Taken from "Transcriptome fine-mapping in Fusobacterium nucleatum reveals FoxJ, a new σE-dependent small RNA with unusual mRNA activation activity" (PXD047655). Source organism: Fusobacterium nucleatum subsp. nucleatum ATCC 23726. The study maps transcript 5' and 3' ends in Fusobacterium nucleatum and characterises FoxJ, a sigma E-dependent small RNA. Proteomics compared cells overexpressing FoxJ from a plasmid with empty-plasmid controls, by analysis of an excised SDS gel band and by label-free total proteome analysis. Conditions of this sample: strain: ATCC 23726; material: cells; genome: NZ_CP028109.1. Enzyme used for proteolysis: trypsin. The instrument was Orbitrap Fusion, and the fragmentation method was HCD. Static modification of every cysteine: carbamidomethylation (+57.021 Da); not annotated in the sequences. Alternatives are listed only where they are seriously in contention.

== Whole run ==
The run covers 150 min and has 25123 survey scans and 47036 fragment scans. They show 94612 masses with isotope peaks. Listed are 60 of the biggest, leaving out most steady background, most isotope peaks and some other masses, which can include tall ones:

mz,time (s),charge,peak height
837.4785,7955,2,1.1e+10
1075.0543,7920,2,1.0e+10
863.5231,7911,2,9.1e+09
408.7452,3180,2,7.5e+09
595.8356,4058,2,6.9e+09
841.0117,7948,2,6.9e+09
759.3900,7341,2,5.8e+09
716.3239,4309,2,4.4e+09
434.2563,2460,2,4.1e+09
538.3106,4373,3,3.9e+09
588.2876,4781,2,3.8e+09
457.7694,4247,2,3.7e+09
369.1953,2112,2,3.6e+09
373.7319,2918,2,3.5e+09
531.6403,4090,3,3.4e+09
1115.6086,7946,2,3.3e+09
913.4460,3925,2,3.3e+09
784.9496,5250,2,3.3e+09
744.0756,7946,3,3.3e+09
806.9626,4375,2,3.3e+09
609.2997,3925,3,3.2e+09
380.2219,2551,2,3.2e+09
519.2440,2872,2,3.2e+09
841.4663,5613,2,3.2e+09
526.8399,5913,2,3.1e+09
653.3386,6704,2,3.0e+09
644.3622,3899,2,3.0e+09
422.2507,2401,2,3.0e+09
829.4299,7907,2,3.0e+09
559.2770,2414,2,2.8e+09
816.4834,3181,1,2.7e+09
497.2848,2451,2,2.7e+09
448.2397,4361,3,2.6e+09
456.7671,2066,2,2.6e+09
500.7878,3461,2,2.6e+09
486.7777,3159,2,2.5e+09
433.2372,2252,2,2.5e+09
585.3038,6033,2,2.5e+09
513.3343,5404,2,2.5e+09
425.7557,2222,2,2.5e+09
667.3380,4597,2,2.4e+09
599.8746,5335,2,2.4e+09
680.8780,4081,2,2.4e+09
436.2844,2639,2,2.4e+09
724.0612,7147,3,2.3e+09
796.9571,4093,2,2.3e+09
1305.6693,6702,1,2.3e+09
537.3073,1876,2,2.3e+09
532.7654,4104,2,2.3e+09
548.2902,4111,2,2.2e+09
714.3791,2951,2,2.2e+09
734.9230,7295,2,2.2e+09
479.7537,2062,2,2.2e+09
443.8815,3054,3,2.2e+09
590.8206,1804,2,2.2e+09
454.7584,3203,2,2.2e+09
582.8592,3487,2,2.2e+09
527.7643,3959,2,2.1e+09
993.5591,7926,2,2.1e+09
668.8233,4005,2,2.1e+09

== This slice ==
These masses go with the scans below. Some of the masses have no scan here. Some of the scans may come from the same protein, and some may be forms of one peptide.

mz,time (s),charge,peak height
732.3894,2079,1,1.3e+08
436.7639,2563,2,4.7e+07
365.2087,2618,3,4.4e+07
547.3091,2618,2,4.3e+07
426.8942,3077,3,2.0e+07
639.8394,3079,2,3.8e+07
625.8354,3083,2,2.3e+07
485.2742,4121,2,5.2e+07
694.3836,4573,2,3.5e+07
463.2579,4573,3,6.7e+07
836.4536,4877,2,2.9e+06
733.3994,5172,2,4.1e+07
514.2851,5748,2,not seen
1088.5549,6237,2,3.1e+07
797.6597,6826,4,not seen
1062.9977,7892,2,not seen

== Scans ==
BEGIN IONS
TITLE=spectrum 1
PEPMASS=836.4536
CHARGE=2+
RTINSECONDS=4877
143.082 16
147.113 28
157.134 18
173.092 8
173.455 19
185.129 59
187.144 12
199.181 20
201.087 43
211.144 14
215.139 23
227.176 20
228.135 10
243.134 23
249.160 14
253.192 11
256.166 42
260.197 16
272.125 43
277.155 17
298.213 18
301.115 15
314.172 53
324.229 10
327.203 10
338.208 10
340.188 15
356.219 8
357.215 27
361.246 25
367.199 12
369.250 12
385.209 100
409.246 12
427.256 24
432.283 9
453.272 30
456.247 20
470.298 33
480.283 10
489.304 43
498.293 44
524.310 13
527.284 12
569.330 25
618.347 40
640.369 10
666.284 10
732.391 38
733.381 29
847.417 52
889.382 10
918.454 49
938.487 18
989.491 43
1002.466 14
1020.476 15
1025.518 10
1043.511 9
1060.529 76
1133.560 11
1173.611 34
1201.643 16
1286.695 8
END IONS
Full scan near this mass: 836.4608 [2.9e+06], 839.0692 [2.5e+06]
Labelled peaks: none made
Leading candidate: unassigned

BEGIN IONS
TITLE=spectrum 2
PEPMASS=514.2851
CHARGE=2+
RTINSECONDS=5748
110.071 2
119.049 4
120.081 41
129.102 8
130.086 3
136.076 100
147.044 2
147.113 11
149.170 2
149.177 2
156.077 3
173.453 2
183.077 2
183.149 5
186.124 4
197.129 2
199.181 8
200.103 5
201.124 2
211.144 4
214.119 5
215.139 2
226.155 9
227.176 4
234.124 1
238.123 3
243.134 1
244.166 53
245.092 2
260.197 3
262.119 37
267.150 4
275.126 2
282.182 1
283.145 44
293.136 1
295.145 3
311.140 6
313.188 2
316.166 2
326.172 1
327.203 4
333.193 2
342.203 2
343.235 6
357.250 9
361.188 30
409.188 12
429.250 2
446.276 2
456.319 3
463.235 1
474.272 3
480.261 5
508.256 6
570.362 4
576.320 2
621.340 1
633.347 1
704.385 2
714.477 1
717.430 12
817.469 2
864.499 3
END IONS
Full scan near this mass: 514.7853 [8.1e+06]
Labelled peaks: 120.081 is imm. F, 129.102 is y1-18, 130.086 is y1-17, 136.076 is imm. Y, 147.113 is y1, 183.149 is internal LP-28, 186.124 is internal NV-28, 211.144 is internal LP, 214.119 is internal NV, 226.155 is y2-18, 234.124 is internal FN-28, 244.166 is y2, 262.119 is internal FN, 267.150 is internal FF-28, 283.145 is a2, 295.145 is internal FF, 311.140 is b2, 327.203 is internal NVL, 357.250 is y3, 361.188 is internal FNV, 409.188 is internal FFN, 456.319 is y4, 474.272 is internal FNVL, 508.256 is internal FFNV, 570.362 is y5, 717.430 is y6, 864.499 is y7
Leading candidate: YFFNVLPK 99%
Protein: Pyruvate synthase (nifJ, D5RDA3)

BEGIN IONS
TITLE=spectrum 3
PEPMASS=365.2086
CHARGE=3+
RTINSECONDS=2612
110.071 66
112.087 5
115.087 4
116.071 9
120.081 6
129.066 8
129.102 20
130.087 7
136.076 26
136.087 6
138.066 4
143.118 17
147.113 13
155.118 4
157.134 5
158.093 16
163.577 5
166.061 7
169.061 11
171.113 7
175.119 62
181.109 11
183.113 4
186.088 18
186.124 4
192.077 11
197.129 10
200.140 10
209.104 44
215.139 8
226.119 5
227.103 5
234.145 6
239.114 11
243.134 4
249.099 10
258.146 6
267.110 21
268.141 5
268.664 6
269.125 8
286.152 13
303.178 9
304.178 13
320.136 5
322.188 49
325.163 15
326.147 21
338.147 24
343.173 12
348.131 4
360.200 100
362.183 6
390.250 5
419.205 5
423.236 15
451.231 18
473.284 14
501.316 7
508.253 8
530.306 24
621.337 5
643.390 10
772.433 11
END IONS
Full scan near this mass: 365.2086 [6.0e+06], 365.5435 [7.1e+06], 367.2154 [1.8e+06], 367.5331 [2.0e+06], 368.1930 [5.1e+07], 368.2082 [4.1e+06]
Labelled peaks: 110.071 is imm. H, 112.087 is imm. R-17, 143.118 is internal IG-28, 157.134 is a2, 158.093 is y1-17, 171.113 is internal IG, 175.119 is y1, 181.109 is internal AH-28, 186.088 is internal GQ, 209.104 is internal AH, 215.139 is internal EI-28, 226.119 is b4^2+, 239.114 is internal HE-28, 243.134 is internal EI, 249.099 is internal HE-18, 267.110 is internal HE, 286.152 is y2-17, 303.178 is y2, 304.178 is b3-18, 320.136 is internal AHE-18, 322.188 is b3, 338.147 is internal AHE, 343.173 is y3-17, 360.200 is y3, 423.236 is a4, 451.231 is b4, 473.284 is y4, 530.306 is y5, 621.337 is b6, 643.390 is y6, 772.433 is y7
Leading candidate: LAHEIGLGQR 99%
Protein: Pyruvate synthase (nifJ, D5RDA3)

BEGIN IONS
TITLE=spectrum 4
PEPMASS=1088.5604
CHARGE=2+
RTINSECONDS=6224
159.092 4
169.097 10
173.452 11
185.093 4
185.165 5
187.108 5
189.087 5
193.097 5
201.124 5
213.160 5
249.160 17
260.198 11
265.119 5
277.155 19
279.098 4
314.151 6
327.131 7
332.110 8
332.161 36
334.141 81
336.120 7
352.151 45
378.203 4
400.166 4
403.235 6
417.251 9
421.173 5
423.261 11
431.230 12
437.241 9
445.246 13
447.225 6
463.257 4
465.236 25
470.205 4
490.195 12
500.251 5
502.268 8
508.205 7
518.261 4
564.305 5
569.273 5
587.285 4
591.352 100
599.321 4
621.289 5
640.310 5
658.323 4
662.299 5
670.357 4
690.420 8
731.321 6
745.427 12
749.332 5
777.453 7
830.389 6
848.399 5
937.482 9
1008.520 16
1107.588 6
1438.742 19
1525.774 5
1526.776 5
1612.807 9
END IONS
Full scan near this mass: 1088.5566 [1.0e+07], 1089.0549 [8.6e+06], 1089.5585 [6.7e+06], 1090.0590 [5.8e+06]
Labelled peaks: 169.097 is internal PA, 185.093 is internal SP, 185.165 is internal LV-28, 187.108 is internal VS, 189.087 is b2, 213.160 is internal LV, 249.160 is internal YL-28, 260.198 is y2, 265.119 is internal TY, 277.155 is internal YL, 314.151 is internal PSF-18, 332.161 is internal PSF, 334.141 is b3-18, 352.151 is b3, 378.203 is internal TYL, 423.261 is y3, 431.230 is internal PSFV, 437.241 is a4, 445.246 is internal PAYL, 447.225 is b4-18, 463.257 is internal YLVS, 465.236 is b4, 502.268 is internal PSFVA, 564.305 is b5, 591.352 is y5, 662.299 is internal PSFVAC, 690.420 is y6, 777.453 is y7, 937.482 is y8, 1008.520 is y9, 1107.588 is y10, 1438.742 is y13, 1525.774 is y14, 1526.776 is y14 isotope, 1612.807 is y15
Leading candidate: STYLVSSPSFVACSVPAYLK 90%
Protein: Pyruvate synthase (nifJ, D5RDA3)

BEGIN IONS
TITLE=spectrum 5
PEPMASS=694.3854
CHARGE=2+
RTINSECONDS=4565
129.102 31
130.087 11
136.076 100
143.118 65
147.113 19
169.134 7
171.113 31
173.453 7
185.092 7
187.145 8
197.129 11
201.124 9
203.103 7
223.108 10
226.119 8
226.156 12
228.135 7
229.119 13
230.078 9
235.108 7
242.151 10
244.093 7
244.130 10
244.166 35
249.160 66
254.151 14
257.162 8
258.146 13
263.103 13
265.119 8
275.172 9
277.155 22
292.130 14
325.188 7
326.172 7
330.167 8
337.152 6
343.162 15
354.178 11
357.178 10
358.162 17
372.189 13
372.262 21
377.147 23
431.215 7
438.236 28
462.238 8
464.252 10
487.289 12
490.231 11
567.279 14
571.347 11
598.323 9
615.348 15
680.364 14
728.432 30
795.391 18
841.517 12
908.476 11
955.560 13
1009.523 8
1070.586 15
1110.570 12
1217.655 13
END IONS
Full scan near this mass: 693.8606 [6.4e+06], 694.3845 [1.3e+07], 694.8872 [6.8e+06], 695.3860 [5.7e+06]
Labelled peaks: 129.102 is y1-18, 130.087 is y1-17, 143.118 is a2, 147.113 is y1, 171.113 is b2, 226.156 is y2-18, 244.166 is y2, 343.162 is internal DNL, 357.178 is internal LQD, 372.189 is internal QDK, 372.262 is y3, 377.147 is internal FDN, 487.289 is y4, 490.231 is internal FDNL, 598.323 is y5-17, 615.348 is y5, 728.432 is y6, 841.517 is y7, 955.560 is y8, 1070.586 is y9, 1217.655 is y10
Leading candidate: AVFDNLLQDKPK 99%
Protein: Pyruvate synthase (nifJ, D5RDA3)
Apparently also in the isolation window: IYTTIDLEYQK [z=2] - 275.172 is y2, 277.155 is b2, 438.236 is y3, 567.279 is y4, 680.364 is y5, 795.391 is y6, 908.476 is y7, 1009.523 is y8, 1110.570 is y9

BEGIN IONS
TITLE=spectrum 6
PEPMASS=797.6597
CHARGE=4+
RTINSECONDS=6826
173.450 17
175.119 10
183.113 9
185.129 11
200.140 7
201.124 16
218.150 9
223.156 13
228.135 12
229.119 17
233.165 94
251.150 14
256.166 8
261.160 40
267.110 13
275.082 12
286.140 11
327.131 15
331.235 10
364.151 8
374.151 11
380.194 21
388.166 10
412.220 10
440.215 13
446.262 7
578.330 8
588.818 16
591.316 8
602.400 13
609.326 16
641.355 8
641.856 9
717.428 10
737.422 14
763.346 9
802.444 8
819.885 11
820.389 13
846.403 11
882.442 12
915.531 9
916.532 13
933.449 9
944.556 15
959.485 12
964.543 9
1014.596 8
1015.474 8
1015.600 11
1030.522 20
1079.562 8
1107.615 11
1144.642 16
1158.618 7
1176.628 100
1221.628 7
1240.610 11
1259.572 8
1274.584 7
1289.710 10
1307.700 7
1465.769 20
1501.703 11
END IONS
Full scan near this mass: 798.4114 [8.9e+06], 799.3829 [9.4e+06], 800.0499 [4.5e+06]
Labelled peaks: 185.129 is internal LA, 200.140 is y2-18, 201.124 is y2-17, 218.150 is y2, 223.156 is internal HI-28, 228.135 is internal LN, 229.119 is internal EV, 233.165 is a2, 251.150 is internal HI, 261.160 is b2, 267.110 is internal EH, 275.082 is internal NC, 327.131 is internal PDN, 331.235 is y3, 374.151 is internal NCV, 380.194 is internal LEH, 388.166 is internal LNC, 440.215 is internal IPDN, 446.262 is y4, 588.818 is y10^2+, 591.316 is y5-18, 609.326 is y5, 737.422 is y6, 964.543 is y8, 1158.618 is y10-18, 1176.628 is y10, 1274.584 is b10-17, 1289.710 is y11
Leading candidate: FLLNCVWDKDEVLEHIPDNIKYDLAK 90%
Protein: Pyruvate synthase (nifJ, D5RDA3)

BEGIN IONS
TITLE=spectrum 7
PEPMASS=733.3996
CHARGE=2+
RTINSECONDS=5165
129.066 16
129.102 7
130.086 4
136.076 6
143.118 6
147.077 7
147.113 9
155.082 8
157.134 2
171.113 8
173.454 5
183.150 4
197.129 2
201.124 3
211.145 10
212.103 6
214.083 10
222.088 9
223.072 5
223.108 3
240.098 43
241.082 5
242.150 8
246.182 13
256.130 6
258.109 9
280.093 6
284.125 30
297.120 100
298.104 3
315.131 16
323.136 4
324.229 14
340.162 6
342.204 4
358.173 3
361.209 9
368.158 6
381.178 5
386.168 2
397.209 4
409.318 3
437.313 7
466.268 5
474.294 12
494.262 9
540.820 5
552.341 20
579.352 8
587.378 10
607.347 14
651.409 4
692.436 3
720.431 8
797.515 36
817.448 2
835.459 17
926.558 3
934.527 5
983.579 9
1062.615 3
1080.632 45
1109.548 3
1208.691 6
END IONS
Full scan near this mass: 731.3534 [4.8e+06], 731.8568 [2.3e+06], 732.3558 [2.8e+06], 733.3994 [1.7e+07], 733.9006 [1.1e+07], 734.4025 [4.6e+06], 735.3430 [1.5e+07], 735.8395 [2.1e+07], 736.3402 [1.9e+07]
Labelled peaks: 129.066 is internal GA, 129.102 is y1-18, 130.086 is y1-17, 147.113 is y1, 155.082 is internal PG, 183.150 is internal PL-28, 211.145 is internal PL, 240.098 is b2-18, 241.082 is b2-17, 246.182 is y2, 258.109 is b2, 284.125 is internal PGE, 297.120 is b3-18, 298.104 is b3-17, 315.131 is b3, 324.229 is internal PLL, 342.204 is internal LLD, 358.173 is a4, 361.209 is y3, 368.158 is b4-18, 381.178 is internal PGEP, 386.168 is b4, 397.209 is internal GEPL, 437.313 is internal PLLL, 474.294 is y4, 494.262 is internal PGEPL, 540.820 is y10^2+, 552.341 is internal PLLLD, 587.378 is y5, 607.347 is internal PGEPLL, 651.409 is internal PLLLDV, 797.515 is y7, 926.558 is y8, 983.579 is y9, 1062.615 is y10-18, 1080.632 is y10, 1208.691 is y12
Leading candidate: EQGAPGEPLLLDVK 99%
Protein: Pyruvate synthase (nifJ, D5RDA3)

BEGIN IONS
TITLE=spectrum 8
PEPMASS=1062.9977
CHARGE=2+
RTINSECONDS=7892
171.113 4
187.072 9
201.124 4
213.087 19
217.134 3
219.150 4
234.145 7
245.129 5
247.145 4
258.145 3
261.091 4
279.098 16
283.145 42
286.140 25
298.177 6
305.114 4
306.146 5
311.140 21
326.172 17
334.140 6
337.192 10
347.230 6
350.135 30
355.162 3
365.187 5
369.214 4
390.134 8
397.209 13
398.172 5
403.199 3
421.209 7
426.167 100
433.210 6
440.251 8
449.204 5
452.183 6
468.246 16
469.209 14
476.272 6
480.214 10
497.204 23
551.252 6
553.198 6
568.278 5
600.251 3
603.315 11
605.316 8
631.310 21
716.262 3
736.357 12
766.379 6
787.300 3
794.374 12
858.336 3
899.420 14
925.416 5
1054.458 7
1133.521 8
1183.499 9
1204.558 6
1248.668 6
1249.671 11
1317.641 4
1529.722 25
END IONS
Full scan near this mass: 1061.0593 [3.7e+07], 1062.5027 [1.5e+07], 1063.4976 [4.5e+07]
Labelled peaks: 171.113 is internal AV, 187.072 is internal DA, 201.124 is internal IS, 213.087 is internal PD, 234.145 is y2, 261.091 is internal ME, 279.098 is internal YD, 283.145 is a2, 286.140 is internal DAV, 306.146 is internal AAY, 311.140 is b2, 326.172 is internal PDI, 347.230 is y3, 350.135 is internal YDA, 390.134 is internal MEE, 397.209 is internal PDIA, 398.172 is a3, 426.167 is b3, 449.204 is internal YDAV, 468.246 is internal PDIAA, 469.209 is a4, 476.272 is y4, 497.204 is b4, 553.198 is internal YMEE, 605.316 is y5, 631.310 is internal PDIAAY, 736.357 is y6, 899.420 is y7, 1133.521 is y9, 1204.558 is y10, 1317.641 is y11, 1529.722 is y13
Leading candidate: FYDAVPDIAAYYMEEISK 99%
Protein: Pyruvate synthase (nifJ, D5RDA3)

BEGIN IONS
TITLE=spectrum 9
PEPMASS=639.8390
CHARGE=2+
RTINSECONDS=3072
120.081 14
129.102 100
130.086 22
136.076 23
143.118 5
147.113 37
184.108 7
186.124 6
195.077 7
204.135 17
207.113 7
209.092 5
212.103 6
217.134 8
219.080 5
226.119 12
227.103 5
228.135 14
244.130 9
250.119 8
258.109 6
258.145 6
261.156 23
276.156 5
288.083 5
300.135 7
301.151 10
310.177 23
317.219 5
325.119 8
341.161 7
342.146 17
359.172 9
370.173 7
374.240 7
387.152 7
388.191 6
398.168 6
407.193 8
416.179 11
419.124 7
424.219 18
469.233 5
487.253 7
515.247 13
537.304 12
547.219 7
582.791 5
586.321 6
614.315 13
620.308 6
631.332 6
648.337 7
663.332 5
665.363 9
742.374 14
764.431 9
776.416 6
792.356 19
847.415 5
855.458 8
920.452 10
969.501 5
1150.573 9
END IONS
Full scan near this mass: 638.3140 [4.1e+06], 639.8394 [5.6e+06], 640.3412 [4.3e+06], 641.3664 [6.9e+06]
Labelled peaks: 129.102 is y1-18, 130.086 is y1-17, 136.076 is imm. Y, 147.113 is y1, 186.124 is b2, 288.083 is internal GDD, 301.151 is b3, 310.177 is y2, 387.152 is internal GDDV, 398.168 is b4-18, 407.193 is y3-17, 416.179 is b4, 424.219 is y3, 487.253 is a5, 515.247 is b5, 537.304 is y4, 586.321 is a6, 614.315 is b6, 631.332 is prec-17^2+, 648.337 is y5-17, 665.363 is y5, 742.374 is b7, 764.431 is y6, 855.458 is b8, 969.501 is b9, 1150.573 is y10
Leading candidate: KGDDVVQLNYK 99%
Protein: Pyruvate synthase (nifJ, D5RDA3)
Apparently also in the isolation window: NPFKGDMDINK [z=2] - 212.103 is b2, 261.156 is y2, 359.172 is b3, 374.240 is y3, 620.308 is y5, 792.356 is y7, 920.452 is y8

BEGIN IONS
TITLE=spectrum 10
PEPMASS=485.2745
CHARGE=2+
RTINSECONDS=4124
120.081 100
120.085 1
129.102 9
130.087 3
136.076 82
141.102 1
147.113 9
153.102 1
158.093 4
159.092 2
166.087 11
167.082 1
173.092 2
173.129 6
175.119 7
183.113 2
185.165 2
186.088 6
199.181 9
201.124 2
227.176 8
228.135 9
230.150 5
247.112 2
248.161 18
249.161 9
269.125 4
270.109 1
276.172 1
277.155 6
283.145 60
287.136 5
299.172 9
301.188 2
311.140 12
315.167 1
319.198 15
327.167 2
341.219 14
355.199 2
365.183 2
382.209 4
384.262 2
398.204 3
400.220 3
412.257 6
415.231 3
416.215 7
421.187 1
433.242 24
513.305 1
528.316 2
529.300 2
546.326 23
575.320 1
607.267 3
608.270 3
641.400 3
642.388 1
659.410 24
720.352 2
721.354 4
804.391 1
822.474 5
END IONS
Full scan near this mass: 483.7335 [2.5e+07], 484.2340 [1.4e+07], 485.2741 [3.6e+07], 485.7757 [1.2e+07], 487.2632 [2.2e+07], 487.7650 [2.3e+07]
Labelled peaks: 120.081 is imm. F, 129.102 is y1-18, 130.087 is y1-17, 136.076 is imm. Y, 147.113 is y1, 158.093 is internal NA-28, 173.092 is internal AT, 186.088 is internal NA, 199.181 is internal II-28, 227.176 is internal II, 228.135 is internal IN, 230.150 is y2-18, 248.161 is y2, 249.161 is internal YI-28, 269.125 is internal NAT-18, 277.155 is internal YI, 283.145 is a2, 287.136 is internal NAT, 299.172 is internal INA, 301.188 is y3-18, 311.140 is b2, 319.198 is y3, 341.219 is internal IIN, 400.220 is internal INAT, 412.257 is internal IINA, 415.231 is y4-18, 416.215 is y4-17, 433.242 is y4, 528.316 is y5-18, 529.300 is y5-17, 546.326 is y5, 641.400 is y6-18, 642.388 is y6-17, 659.410 is y6, 822.474 is y7
Leading candidate: FYIINATK 99%
Protein: Pyruvate synthase (nifJ, D5RDA3)

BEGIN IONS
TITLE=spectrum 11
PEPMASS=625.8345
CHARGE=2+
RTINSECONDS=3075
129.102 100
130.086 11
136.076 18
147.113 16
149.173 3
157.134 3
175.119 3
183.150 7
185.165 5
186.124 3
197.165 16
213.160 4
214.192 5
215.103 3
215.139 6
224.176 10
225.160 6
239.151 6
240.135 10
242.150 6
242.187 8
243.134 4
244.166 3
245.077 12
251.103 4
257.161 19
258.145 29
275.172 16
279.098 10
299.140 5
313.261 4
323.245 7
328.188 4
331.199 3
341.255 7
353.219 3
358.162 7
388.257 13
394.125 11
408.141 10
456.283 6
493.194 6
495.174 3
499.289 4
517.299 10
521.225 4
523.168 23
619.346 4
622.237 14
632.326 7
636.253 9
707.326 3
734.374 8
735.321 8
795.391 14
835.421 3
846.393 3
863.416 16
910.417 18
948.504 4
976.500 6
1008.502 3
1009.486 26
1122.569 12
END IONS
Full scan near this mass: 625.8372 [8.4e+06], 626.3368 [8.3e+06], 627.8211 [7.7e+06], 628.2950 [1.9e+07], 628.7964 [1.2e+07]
Labelled peaks: 129.102 is y1-18, 130.086 is y1-17, 136.076 is imm. Y, 147.113 is y1, 185.165 is internal LV-28, 213.160 is internal LV, 214.192 is a2, 215.103 is internal VD, 215.139 is internal EI-28, 224.176 is b2-18, 225.160 is b2-17, 242.150 is internal IQ, 242.187 is b2, 243.134 is internal EI, 245.077 is internal DE, 251.103 is internal DY-28, 257.161 is y2-18, 258.145 is y2-17, 275.172 is y2, 279.098 is internal DY, 313.261 is a3, 323.245 is b3-18, 328.188 is internal LVD, 341.255 is b3, 358.162 is internal DEI, 388.257 is y3, 394.125 is internal DYD, 408.141 is internal YDE, 456.283 is b4, 493.194 is internal VDYD, 499.289 is y4-18, 517.299 is y4, 521.225 is internal YDEI, 523.168 is internal DYDE, 619.346 is b5, 632.326 is y5, 734.374 is b6, 795.391 is y6, 835.421 is a7, 846.393 is b7-17, 863.416 is b7, 910.417 is y7, 948.504 is a8, 976.500 is b8, 1009.486 is y8, 1122.569 is y9
Leading candidate: KLVDYDEIQK 99%
Protein: Pyruvate synthase (nifJ, D5RDA3)

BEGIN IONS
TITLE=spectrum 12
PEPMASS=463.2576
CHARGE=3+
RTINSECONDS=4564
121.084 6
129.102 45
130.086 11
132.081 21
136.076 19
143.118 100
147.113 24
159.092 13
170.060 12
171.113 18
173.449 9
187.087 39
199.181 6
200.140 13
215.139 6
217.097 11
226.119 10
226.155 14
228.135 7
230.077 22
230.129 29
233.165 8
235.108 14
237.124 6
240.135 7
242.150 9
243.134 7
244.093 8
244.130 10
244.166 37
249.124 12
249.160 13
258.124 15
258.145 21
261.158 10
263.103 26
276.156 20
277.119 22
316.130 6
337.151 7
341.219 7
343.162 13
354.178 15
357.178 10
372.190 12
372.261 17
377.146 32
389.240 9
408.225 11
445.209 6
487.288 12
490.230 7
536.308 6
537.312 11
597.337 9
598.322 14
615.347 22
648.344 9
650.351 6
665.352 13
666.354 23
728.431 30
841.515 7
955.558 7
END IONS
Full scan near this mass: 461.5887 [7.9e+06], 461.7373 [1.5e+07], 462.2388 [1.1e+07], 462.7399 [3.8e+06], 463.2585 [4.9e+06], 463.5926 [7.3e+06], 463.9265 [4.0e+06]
Same neutral mass as scan 5, at another charge and at about the same time. Shared peaks include that scan's y1, y2, y3, y4, y5, y6, y7 and y8.
Labelled peaks: 129.102 is y1-18, 130.086 is y1-17, 143.118 is a2, 147.113 is y1, 171.113 is b2, 226.155 is y2-18, 244.166 is y2, 341.219 is internal NLL, 343.162 is internal DNL, 357.178 is internal LQD, 372.190 is internal QDK, 372.261 is y3, 377.146 is internal FDN, 487.288 is y4, 490.230 is internal FDNL, 597.337 is y5-18, 598.322 is y5-17, 615.347 is y5, 650.351 is y11-17^2+, 728.431 is y6, 841.515 is y7, 955.558 is y8
Leading candidate: AVFDNLLQDKPK 99%
Protein: Pyruvate synthase (nifJ, D5RDA3)

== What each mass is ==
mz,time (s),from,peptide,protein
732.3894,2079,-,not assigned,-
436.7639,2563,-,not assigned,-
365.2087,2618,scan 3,LAHEIGLGQR,nifJ
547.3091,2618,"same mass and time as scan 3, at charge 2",LAHEIGLGQR,nifJ
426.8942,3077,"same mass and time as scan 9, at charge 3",KGDDVVQLNYK,nifJ
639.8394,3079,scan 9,KGDDVVQLNYK,nifJ
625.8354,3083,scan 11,KLVDYDEIQK,nifJ
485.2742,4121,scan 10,FYIINATK,nifJ
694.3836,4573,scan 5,AVFDNLLQDKPK,nifJ
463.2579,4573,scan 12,AVFDNLLQDKPK,nifJ
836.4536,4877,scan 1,not assigned,-
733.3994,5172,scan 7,EQGAPGEPLLLDVK,nifJ
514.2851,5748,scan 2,YFFNVLPK,nifJ
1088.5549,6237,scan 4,STYLVSSPSFVACSVPAYLK,nifJ
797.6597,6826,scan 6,FLLNCVWDKDEVLEHIPDNIKYDLAK,nifJ
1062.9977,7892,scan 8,FYDAVPDIAAYYMEEISK,nifJ

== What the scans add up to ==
- Scans 2, 3, 4, 5, 6, 7, 8, 9, 10, 11 and 12: 10 peptides of Pyruvate synthase (nifJ, D5RDA3). These scans cover residues 195-204, 237-254, 314-321, 334-347, 378-389, 478-497, 511-536, 541-558 and 594-604 of its 1190 residues.